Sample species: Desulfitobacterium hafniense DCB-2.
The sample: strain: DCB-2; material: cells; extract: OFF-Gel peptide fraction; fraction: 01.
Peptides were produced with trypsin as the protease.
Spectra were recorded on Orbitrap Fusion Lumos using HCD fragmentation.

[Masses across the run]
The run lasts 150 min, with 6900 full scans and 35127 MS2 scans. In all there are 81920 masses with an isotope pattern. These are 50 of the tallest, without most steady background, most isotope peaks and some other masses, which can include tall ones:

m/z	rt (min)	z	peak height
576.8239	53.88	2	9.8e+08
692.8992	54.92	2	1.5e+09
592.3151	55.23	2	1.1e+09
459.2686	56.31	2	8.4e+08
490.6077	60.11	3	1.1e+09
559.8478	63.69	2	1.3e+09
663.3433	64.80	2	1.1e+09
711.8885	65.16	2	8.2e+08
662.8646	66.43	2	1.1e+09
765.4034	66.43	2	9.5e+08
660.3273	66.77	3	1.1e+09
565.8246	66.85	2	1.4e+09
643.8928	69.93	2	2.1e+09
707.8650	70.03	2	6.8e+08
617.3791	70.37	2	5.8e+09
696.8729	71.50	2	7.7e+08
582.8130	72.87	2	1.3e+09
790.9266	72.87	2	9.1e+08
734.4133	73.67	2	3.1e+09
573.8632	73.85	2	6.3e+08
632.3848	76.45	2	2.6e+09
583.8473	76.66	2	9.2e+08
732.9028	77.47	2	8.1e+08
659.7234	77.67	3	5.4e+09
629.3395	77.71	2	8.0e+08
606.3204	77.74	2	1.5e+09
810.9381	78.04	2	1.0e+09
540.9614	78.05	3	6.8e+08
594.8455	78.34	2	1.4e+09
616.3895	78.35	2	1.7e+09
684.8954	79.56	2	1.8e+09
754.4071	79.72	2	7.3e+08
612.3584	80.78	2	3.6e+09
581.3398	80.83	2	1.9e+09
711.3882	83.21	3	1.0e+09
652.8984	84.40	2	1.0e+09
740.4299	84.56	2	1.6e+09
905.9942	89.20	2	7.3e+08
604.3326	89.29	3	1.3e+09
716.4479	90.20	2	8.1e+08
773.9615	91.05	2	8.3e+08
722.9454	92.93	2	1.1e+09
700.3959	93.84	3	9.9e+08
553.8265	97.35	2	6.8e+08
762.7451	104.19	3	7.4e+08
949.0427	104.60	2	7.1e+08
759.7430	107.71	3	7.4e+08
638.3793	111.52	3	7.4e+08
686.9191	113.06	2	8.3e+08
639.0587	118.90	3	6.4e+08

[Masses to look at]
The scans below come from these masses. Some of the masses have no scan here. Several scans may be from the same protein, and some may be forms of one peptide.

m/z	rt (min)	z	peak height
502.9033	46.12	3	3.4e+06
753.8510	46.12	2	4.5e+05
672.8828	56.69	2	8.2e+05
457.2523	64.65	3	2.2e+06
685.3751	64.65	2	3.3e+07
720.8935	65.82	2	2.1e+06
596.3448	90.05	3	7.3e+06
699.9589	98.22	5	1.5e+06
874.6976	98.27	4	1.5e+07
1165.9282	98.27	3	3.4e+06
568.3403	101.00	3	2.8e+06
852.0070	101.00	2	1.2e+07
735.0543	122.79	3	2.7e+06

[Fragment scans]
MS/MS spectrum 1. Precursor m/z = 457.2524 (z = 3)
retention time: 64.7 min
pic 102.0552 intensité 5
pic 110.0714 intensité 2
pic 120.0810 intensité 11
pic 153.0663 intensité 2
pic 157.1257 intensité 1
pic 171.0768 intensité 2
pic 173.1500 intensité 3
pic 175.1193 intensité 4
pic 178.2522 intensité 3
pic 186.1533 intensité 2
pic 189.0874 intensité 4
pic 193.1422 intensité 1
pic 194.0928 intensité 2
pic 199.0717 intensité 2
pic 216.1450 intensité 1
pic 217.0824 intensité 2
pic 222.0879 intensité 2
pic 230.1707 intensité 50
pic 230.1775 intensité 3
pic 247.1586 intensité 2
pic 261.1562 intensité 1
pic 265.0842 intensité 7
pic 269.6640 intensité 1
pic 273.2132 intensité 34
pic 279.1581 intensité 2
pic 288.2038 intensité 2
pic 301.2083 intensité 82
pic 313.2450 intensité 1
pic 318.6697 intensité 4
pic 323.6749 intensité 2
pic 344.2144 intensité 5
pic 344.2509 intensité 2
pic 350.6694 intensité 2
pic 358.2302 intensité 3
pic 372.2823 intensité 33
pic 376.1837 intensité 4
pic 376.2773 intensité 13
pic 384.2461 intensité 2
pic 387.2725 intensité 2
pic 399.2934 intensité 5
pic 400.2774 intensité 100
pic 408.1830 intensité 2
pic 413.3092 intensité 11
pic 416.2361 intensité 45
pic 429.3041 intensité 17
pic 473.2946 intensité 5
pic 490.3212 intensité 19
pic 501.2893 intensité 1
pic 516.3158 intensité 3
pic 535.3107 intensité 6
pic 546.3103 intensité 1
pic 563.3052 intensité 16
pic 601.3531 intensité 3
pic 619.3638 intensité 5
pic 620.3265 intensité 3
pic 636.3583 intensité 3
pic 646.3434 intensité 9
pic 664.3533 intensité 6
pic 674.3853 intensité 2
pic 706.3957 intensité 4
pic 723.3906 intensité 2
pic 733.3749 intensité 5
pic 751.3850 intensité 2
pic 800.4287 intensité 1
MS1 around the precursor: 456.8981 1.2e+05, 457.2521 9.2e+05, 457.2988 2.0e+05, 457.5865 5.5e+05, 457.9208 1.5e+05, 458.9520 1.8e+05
Match: (tmt)-ADFTSENK(tmt)
Estimated confidence: 99%
Fragment matches:
376.28 → y1
490.32 → y2
619.36 → y3
706.40 → y4
301.21 → b1
416.24 → b2
563.31 → b3
664.35 → b4
751.39 → b5
473.29 → y2-NH3
601.35 → y3-H2O
646.34 → b4-H2O
733.37 → b5-H2O
273.21 → a1
535.31 → a3
636.36 → a4
723.39 → a5
171.08 → internal-TS-H2O
189.09 → internal-TS
199.07 → internal-SE-H2O
217.08 → internal-SE
102.06 → Imm-E
120.08 → Imm-F
230.17 → whole tag

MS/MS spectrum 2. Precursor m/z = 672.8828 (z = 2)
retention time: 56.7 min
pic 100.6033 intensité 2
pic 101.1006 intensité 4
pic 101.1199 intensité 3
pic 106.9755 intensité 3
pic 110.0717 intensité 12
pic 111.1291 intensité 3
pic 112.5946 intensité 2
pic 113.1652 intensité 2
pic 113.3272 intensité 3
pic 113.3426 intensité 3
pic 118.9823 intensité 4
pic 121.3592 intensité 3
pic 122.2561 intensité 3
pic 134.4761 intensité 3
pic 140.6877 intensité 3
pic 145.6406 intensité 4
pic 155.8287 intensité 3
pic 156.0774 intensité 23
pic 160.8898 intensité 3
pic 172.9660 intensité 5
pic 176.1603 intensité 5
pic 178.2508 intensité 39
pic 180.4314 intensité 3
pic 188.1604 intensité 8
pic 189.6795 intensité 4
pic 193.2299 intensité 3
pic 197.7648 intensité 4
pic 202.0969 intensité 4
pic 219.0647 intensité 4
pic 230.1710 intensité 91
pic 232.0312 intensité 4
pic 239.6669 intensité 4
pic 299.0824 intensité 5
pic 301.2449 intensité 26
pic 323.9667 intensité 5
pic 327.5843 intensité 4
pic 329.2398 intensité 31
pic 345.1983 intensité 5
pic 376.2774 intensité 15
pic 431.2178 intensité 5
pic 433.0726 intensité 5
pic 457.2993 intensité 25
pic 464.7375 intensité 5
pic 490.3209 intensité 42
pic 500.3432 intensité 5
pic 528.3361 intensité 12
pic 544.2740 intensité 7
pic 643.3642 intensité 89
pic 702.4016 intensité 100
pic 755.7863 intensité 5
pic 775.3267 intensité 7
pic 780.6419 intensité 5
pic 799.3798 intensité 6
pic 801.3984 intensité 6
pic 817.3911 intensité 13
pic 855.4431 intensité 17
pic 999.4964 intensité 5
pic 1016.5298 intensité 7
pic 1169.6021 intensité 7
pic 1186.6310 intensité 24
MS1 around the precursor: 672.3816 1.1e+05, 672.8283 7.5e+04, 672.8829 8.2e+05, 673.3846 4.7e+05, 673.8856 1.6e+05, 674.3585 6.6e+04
Match: (tmt)-VQADPDNK(tmt)
Estimated confidence: 99%
Fragment matches:
376.28 → y1
490.32 → y2
702.40 → y4
1016.53 → y7
329.24 → b1
457.30 → b2
528.34 → b3
643.36 → b4
855.44 → b6
999.50 → y7-NH3
301.24 → a1
500.34 → a3
230.17 → whole tag

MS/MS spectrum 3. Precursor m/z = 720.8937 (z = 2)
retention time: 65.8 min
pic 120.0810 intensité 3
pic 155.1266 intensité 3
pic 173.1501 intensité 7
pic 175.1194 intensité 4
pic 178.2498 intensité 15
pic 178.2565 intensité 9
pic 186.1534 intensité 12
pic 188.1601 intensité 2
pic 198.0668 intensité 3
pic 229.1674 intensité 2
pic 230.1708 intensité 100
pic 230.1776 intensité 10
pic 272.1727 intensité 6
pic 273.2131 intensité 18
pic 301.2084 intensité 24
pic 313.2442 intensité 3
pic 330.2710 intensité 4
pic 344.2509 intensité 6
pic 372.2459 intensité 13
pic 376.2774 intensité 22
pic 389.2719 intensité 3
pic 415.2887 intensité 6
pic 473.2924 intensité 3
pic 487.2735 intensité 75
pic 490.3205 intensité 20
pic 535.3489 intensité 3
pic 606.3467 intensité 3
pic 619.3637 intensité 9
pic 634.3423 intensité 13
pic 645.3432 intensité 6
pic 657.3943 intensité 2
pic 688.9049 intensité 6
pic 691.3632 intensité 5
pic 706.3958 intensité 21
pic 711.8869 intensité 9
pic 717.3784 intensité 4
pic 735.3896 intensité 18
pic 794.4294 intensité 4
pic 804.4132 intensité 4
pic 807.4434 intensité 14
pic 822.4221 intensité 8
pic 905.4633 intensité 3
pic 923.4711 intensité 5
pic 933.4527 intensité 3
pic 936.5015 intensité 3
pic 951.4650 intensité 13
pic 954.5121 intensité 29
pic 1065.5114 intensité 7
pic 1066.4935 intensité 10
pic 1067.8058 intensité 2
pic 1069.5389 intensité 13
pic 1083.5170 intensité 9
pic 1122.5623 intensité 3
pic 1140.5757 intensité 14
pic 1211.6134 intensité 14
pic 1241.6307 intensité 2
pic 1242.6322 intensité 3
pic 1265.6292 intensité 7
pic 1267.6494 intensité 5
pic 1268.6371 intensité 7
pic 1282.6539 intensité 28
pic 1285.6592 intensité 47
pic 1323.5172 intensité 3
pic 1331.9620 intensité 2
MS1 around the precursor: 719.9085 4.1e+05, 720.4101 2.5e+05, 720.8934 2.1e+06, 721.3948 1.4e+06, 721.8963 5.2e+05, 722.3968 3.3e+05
Relative to scan 1, this peptide measures about 71.04 Da heavier. Recurring here: that scan's b1, y1, y2, y3 and y4. Shifted by that mass: that scan's b2 to 487.27 (b3 here), b3 to 634.34 (b4 here), b4 to 735.39 (b5 here), b5 to 822.42 (b6 here).
Match: (tmt)-AADFTSENK(tmt)
Estimated confidence: 99%
Fragment matches:
376.28 → y1
490.32 → y2
619.36 → y3
706.40 → y4
807.44 → y5
954.51 → y6
1069.54 → y7
1140.58 → y8
301.21 → b1
372.25 → b2
487.27 → b3
634.34 → b4
735.39 → b5
822.42 → b6
951.47 → b7
1065.51 → b8
473.29 → y2-NH3
936.50 → y6-H2O
1122.56 → y8-H2O
717.38 → b5-H2O
804.41 → b6-H2O
933.45 → b7-H2O
273.21 → a1
344.25 → a2
606.35 → a4
794.43 → a6
923.47 → a7
711.89 → prec-H2O++
120.08 → Imm-F
230.17 → whole tag

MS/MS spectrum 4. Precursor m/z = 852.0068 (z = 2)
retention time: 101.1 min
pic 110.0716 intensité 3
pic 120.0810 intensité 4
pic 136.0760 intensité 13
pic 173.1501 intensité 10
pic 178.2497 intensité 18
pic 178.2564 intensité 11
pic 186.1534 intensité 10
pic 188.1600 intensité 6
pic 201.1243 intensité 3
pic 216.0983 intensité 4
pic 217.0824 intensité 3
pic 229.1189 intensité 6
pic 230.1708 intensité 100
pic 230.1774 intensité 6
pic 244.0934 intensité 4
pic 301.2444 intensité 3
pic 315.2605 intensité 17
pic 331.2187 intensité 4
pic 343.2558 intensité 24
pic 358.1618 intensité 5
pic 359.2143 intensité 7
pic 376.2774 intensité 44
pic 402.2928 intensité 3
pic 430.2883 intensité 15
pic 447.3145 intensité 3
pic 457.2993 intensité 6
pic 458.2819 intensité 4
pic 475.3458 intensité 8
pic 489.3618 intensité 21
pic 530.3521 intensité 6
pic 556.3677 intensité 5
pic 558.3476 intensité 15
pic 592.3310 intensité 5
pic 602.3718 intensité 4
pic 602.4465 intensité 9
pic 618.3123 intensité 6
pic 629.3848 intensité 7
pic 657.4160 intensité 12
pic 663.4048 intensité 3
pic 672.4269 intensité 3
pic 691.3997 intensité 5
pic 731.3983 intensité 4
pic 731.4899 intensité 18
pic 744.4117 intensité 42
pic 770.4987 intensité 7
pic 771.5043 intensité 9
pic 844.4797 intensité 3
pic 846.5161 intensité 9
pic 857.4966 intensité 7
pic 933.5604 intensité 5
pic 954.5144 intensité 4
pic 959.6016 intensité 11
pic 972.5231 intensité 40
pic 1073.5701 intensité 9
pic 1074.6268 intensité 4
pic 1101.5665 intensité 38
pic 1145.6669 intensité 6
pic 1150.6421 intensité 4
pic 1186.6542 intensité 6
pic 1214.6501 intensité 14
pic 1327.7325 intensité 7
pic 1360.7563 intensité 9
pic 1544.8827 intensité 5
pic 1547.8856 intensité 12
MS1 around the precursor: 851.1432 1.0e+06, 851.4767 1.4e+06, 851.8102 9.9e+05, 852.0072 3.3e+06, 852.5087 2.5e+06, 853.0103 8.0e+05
Match: (tmt)-LSQADIDEIIK(tmt)
Estimated confidence: 99%
Fragment matches:
376.28 → y1
489.36 → y2
602.45 → y3
731.49 → y4
846.52 → y5
959.60 → y6
1074.63 → y7
1145.67 → y8
1360.76 → y10
343.26 → b1
430.29 → b2
558.35 → b3
629.38 → b4
744.41 → b5
857.50 → b6
972.52 → b7
1101.57 → b8
1214.65 → b9
1327.73 → b10
954.51 → b7-H2O
315.26 → a1
402.29 → a2
530.35 → a3
1073.57 → a8
1186.65 → a9
201.12 → internal-DI-CO
216.10 → internal-SQ
229.12 → internal-DI
358.16 → internal-IDE
230.17 → whole tag

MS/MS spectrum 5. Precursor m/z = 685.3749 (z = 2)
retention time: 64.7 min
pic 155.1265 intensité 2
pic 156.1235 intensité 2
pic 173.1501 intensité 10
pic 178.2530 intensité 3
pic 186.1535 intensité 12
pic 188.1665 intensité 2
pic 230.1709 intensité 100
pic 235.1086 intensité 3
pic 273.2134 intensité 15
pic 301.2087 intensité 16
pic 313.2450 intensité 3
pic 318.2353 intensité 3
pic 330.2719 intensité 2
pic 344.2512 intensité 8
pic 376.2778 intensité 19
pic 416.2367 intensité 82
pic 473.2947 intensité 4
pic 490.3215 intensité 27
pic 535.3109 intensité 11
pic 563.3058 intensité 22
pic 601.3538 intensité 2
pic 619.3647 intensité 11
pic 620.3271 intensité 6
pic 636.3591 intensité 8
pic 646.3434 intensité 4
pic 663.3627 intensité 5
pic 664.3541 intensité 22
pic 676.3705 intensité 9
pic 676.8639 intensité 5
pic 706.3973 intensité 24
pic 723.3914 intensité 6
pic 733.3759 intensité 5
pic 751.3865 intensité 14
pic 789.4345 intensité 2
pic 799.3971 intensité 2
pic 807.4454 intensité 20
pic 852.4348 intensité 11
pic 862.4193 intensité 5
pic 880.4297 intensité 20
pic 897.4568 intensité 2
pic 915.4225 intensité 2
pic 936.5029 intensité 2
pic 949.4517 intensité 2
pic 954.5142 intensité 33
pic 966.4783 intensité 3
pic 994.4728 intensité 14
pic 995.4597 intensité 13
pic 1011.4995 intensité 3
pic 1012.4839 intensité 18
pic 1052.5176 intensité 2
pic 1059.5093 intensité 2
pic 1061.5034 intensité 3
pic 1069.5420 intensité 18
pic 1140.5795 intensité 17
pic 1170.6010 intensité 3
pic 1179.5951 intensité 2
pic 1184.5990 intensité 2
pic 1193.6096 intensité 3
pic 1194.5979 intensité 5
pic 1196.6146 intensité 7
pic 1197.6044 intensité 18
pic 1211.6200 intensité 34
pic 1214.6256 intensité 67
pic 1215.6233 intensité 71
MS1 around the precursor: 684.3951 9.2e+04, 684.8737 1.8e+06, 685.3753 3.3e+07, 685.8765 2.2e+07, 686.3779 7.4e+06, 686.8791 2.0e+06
The same neutral mass as scan 1, at another charge and at about the same time. Shared peaks include that scan's b2, b3, b4, b5, y1, y2, y3 and y4.
Match: (tmt)-ADFTSENK(tmt)
Estimated confidence: 99%
Fragment matches:
376.28 → y1
490.32 → y2
619.36 → y3
706.40 → y4
807.45 → y5
954.51 → y6
1069.54 → y7
301.21 → b1
416.24 → b2
563.31 → b3
664.35 → b4
751.39 → b5
880.43 → b6
994.47 → b7
473.29 → y2-NH3
601.35 → y3-H2O
789.43 → y5-H2O
936.50 → y6-H2O
1052.52 → y7-NH3
646.34 → b4-H2O
733.38 → b5-H2O
862.42 → b6-H2O
273.21 → a1
535.31 → a3
636.36 → a4
723.39 → a5
852.43 → a6
966.48 → a7
676.37 → prec-H2O++
676.86 → prec-NH3++
230.17 → whole tag

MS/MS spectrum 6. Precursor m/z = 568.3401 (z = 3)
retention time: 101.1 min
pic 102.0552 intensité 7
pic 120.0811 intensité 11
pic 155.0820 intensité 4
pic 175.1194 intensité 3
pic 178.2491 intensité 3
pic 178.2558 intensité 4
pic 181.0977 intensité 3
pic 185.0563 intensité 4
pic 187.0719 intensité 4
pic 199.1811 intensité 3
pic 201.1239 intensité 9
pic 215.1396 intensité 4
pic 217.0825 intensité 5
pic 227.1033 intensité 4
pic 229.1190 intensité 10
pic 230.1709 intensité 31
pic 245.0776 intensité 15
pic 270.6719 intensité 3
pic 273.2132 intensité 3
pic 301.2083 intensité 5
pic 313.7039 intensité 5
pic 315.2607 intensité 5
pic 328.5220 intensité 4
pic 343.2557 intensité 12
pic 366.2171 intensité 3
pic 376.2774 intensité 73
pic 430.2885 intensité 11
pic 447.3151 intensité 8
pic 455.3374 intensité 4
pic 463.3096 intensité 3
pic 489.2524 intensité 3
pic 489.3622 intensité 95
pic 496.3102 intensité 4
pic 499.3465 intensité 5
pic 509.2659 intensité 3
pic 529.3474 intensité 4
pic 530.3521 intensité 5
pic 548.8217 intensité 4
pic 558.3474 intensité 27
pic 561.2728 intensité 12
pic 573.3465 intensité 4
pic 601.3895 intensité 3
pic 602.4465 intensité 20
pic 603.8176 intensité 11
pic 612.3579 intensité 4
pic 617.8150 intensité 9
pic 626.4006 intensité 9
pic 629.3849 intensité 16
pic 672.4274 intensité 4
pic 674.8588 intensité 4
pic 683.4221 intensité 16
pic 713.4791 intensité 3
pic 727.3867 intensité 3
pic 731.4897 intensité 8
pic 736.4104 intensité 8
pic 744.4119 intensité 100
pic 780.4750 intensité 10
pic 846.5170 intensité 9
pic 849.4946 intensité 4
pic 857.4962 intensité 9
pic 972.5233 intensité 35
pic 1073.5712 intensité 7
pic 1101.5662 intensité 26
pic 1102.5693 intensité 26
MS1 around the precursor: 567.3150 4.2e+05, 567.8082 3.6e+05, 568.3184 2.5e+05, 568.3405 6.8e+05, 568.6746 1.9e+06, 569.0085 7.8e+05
The same neutral mass as scan 4, in a different charge state and at about the same time. The peaks in common include scan 4's b6, b7, b8, y1, y2, y3, y4 and y5.
Match: (tmt)-LSQADIDEIIK(tmt)
Estimated confidence: 99%
Fragment matches:
376.28 → y1
489.36 → y2
602.45 → y3
731.49 → y4
846.52 → y5
343.26 → b1
430.29 → b2
558.35 → b3
629.38 → b4
744.41 → b5
857.50 → b6
972.52 → b7
1101.57 → b8
713.48 → y4-H2O
612.36 → b4-NH3
727.39 → b5-NH3
315.26 → a1
530.35 → a3
601.39 → a4
1073.57 → a8
187.07 → internal-AD
201.12 → internal-DI-CO
217.08 → internal-DE-CO
229.12 → internal-DI
245.08 → internal-DE
102.06 → Imm-E
230.17 → whole tag
1102.57 → b8 13C

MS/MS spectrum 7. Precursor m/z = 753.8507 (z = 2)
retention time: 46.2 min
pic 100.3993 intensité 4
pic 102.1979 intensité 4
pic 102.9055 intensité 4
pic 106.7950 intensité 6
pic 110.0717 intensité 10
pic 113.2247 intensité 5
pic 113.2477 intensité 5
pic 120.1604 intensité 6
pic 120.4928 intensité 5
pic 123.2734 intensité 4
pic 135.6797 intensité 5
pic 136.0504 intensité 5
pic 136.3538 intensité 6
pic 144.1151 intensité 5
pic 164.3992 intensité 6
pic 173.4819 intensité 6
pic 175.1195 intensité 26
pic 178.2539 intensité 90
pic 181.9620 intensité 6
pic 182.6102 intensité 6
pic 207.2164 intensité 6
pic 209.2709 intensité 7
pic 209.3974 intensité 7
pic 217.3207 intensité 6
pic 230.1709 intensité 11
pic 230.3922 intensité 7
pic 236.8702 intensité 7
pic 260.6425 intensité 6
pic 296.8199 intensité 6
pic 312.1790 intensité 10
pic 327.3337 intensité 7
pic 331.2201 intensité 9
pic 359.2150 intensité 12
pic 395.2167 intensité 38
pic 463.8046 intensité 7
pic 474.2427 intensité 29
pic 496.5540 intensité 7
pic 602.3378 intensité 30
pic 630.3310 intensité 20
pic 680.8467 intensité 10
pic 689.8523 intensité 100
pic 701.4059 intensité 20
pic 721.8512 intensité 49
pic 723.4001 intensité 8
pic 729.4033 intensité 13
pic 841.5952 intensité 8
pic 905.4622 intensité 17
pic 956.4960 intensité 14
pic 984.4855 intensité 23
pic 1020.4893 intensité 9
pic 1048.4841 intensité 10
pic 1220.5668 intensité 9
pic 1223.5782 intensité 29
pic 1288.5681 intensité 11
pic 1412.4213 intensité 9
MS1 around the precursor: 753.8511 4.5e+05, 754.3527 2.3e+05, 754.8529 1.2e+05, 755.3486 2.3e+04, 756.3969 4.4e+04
Match: (tmt)-EDGVVGM(ox)DM(ox)HR
Estimated confidence: 99%
Fragment matches:
175.12 → y1
312.18 → y2
359.22 → b1
474.24 → b2
630.33 → b4
729.40 → b5
1048.48 → b8
395.22 → y3-CH4SO
984.49 → b8-CH4SO
331.22 → a1
602.34 → a4
701.41 → a5
1020.49 → a8
721.85 → prec-CH4SO++
110.07 → Imm-H
230.17 → whole tag

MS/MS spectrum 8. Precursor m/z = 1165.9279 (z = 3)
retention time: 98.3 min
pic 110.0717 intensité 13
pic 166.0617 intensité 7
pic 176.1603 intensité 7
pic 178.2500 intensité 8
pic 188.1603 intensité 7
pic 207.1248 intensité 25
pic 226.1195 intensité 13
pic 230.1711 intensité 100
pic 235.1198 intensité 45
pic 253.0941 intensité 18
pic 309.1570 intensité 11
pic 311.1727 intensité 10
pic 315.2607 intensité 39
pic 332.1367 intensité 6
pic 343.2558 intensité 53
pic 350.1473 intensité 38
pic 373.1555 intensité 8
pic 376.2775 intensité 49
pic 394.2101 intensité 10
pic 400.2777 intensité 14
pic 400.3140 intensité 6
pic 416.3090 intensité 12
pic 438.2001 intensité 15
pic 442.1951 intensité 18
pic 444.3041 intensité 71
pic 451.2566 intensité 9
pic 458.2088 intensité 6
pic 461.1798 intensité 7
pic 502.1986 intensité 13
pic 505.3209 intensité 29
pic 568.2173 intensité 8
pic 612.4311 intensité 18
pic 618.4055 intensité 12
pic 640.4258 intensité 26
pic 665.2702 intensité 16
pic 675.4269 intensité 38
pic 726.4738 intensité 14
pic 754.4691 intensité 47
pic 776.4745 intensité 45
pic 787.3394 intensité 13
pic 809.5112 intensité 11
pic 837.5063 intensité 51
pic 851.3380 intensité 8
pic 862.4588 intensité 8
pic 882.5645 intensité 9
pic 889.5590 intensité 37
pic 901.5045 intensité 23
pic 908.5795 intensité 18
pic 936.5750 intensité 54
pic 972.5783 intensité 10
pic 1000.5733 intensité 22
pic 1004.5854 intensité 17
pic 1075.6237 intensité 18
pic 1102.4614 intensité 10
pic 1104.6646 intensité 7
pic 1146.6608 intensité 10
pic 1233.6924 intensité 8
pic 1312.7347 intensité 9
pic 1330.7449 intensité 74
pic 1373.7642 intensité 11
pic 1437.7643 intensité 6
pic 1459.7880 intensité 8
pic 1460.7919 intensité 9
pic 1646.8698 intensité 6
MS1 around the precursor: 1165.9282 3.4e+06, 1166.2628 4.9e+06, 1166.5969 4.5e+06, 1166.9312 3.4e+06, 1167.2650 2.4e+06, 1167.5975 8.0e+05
Match: (tmt)-ITPVNM(ox)VPAGM(ox)EPHDWEPSAADITGLEK(tmt)
Estimated confidence: 99%
Fragment matches:
376.28 → y1
505.32 → y2
618.41 → y3
675.43 → y4
776.47 → y5
889.56 → y6
1004.59 → y7
1075.62 → y8
1146.66 → y9
1233.69 → y10
1330.74 → y11
1459.79 → y12
343.26 → b1
444.30 → b2
640.43 → b4
754.47 → b5
901.50 → b6
1000.57 → b7
1312.73 → y11-H2O
837.51 → b6-CH4SO
936.58 → b7-CH4SO
1104.66 → b9-CH4SO
1437.76 → b12-CH4SO
315.26 → a1
416.31 → a2
612.43 → a4
726.47 → a5
972.58 → a7
207.12 → internal-PH-CO
226.12 → internal-PAG
235.12 → internal-PH
253.09 → internal-HD
311.17 → internal-PVN
350.15 → internal-PHD
373.16 → internal-PAGM(ox)
442.20 → internal-PSAAD
458.21 → internal-PVNM(ox)
502.20 → internal-PAGM(ox)E
568.22 → internal-HDWE
665.27 → internal-PHDWE
110.07 → Imm-H
230.17 → whole tag
1460.79 → y12 13C

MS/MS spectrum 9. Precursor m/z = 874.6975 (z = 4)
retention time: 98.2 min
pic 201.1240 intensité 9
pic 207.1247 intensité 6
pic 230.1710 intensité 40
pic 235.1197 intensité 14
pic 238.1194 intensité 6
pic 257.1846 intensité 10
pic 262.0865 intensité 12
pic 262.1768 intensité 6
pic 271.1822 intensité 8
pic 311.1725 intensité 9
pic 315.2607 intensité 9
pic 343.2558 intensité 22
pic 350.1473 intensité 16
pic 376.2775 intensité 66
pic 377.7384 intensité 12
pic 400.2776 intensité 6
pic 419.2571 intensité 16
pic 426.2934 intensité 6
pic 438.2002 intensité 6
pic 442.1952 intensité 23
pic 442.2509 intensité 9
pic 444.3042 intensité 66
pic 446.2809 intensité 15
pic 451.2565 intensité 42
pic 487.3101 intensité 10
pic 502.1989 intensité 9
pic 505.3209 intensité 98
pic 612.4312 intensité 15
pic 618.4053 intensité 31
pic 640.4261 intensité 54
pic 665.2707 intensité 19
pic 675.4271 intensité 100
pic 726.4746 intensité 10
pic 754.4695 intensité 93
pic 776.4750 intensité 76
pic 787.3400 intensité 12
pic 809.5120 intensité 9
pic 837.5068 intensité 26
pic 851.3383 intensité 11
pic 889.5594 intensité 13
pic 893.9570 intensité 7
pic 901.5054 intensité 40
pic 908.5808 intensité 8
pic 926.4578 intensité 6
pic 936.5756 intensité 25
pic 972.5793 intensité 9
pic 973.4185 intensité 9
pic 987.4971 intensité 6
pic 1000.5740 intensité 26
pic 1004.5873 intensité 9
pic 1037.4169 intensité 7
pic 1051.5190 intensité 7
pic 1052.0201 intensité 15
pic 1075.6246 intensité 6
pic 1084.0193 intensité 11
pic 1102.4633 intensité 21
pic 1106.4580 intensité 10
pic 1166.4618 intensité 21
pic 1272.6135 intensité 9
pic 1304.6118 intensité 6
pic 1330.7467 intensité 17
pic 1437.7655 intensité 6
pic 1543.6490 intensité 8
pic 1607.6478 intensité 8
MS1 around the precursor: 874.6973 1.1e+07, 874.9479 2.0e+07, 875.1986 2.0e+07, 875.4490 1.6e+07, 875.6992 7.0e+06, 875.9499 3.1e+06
The same neutral mass as scan 8, at another charge and at about the same time. Recurring here: scan 8's y2, y3, y4, y5, y6, y7, y8 and y11.
Match: (tmt)-ITPVNM(ox)VPAGM(ox)EPHDWEPSAADITGLEK(tmt)
Estimated confidence: 99%
Fragment matches:
376.28 → y1
505.32 → y2
618.41 → y3
675.43 → y4
776.48 → y5
889.56 → y6
1004.59 → y7
1075.62 → y8
1330.75 → y11
343.26 → b1
444.30 → b2
640.43 → b4
754.47 → b5
901.51 → b6
1000.57 → b7
487.31 → y2-H2O
426.29 → b2-H2O
837.51 → b6-CH4SO
936.58 → b7-CH4SO
1437.77 → b12-CH4SO
315.26 → a1
612.43 → a4
726.47 → a5
972.58 → a7
207.12 → internal-PH-CO
235.12 → internal-PH
262.09 → internal-NM(ox)
311.17 → internal-PVN
350.15 → internal-PHD
442.20 → internal-PSAAD
502.20 → internal-PAGM(ox)E
665.27 → internal-PHDWE
230.17 → whole tag

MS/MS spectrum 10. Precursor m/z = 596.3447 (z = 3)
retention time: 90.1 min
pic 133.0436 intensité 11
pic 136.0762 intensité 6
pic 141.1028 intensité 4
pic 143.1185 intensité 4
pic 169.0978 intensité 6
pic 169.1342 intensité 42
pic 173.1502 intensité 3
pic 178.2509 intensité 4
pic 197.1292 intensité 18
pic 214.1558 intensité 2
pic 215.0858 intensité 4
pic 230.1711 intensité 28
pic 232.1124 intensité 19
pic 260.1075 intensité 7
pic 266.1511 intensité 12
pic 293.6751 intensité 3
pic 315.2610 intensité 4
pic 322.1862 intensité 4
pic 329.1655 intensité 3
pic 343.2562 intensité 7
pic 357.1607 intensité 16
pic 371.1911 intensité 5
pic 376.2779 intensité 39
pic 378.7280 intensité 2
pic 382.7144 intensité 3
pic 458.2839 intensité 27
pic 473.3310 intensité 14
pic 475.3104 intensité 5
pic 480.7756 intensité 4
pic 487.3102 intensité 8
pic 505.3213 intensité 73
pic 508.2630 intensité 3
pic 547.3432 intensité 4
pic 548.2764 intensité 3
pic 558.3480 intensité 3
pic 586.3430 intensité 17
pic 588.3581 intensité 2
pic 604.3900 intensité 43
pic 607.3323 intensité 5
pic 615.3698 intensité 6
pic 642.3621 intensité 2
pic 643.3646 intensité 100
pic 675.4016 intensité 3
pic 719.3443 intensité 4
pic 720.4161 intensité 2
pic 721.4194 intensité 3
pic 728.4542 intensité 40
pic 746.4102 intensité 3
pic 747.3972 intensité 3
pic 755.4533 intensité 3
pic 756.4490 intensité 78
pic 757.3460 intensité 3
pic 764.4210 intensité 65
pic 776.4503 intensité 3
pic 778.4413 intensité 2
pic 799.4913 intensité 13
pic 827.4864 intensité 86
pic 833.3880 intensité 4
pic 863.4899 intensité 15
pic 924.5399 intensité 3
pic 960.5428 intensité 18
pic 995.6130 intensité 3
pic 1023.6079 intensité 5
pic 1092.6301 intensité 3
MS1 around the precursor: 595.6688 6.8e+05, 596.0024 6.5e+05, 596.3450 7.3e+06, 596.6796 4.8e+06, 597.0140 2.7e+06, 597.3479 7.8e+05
Match: (tmt)-LDQGLAPVC(cam)VEK(tmt)
Estimated confidence: 99%
Fragment matches:
376.28 → y1
505.32 → y2
604.39 → y3
764.42 → y4
382.71 → y4++
863.49 → y5
960.54 → y6
480.78 → y6++
343.26 → b1
458.28 → b2
586.34 → b3
643.36 → b4
756.45 → b5
827.49 → b6
924.54 → b7
1023.61 → b8
487.31 → y2-H2O
746.41 → y4-H2O
747.40 → y4-NH3
315.26 → a1
558.35 → a3
615.37 → a4
728.45 → a5
799.49 → a6
995.61 → a8
141.10 → internal-AP-CO
169.10 → internal-AP
169.13 → internal-PV-CO
197.13 → internal-PV
232.11 → internal-VC(cam)-CO
260.11 → internal-VC(cam)
357.16 → internal-PVC(cam)
133.04 → Imm-C(cam)
230.17 → whole tag

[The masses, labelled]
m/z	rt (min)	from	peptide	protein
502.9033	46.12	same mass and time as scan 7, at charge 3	(tmt)-EDGVVGM(ox)DM(ox)HR	4Fe-4S ferredoxin iron-sulfur binding domain protein (B8G0Q8)
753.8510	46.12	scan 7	(tmt)-EDGVVGM(ox)DM(ox)HR	4Fe-4S ferredoxin iron-sulfur binding domain protein (B8G0Q8)
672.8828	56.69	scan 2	(tmt)-VQADPDNK(tmt)	Periplasmic solute binding protein (B8FY06)
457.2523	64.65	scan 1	(tmt)-ADFTSENK(tmt)	4Fe-4S ferredoxin iron-sulfur binding domain protein (B8G0Q8)
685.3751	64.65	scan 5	(tmt)-ADFTSENK(tmt)	4Fe-4S ferredoxin iron-sulfur binding domain protein (B8G0Q8)
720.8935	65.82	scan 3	(tmt)-AADFTSENK(tmt)	4Fe-4S ferredoxin iron-sulfur binding domain protein (B8G0Q8)
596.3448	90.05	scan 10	(tmt)-LDQGLAPVC(cam)VEK(tmt)	4Fe-4S ferredoxin iron-sulfur binding domain protein (B8G0Q8)
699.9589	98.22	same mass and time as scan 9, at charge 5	(tmt)-ITPVNM(ox)VPAGM(ox)EPHDWEPSAADITGLEK(tmt)	Periplasmic solute binding protein (B8FY06)
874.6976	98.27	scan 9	(tmt)-ITPVNM(ox)VPAGM(ox)EPHDWEPSAADITGLEK(tmt)	Periplasmic solute binding protein (B8FY06)
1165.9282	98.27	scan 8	(tmt)-ITPVNM(ox)VPAGM(ox)EPHDWEPSAADITGLEK(tmt)	Periplasmic solute binding protein (B8FY06)
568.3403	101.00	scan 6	(tmt)-LSQADIDEIIK(tmt)	4Fe-4S ferredoxin iron-sulfur binding domain protein (B8G0Q8)
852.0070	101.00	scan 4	(tmt)-LSQADIDEIIK(tmt)	4Fe-4S ferredoxin iron-sulfur binding domain protein (B8G0Q8)
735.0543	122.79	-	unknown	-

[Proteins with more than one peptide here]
- Scans 1, 3, 4, 5, 6, 7 and 10: 5 peptides of 4Fe-4S ferredoxin iron-sulfur binding domain protein (Dhaf_0259, B8G0Q8). These scans cover residues 37-45, 60-70, 142-152 and 204-215 of its 264 residues.
- Scans 2, 8 and 9: 2 peptides of Periplasmic solute binding protein (Dhaf_0042, B8FY06). These scans cover residues 63-90 and 184-191 of its 332 residues.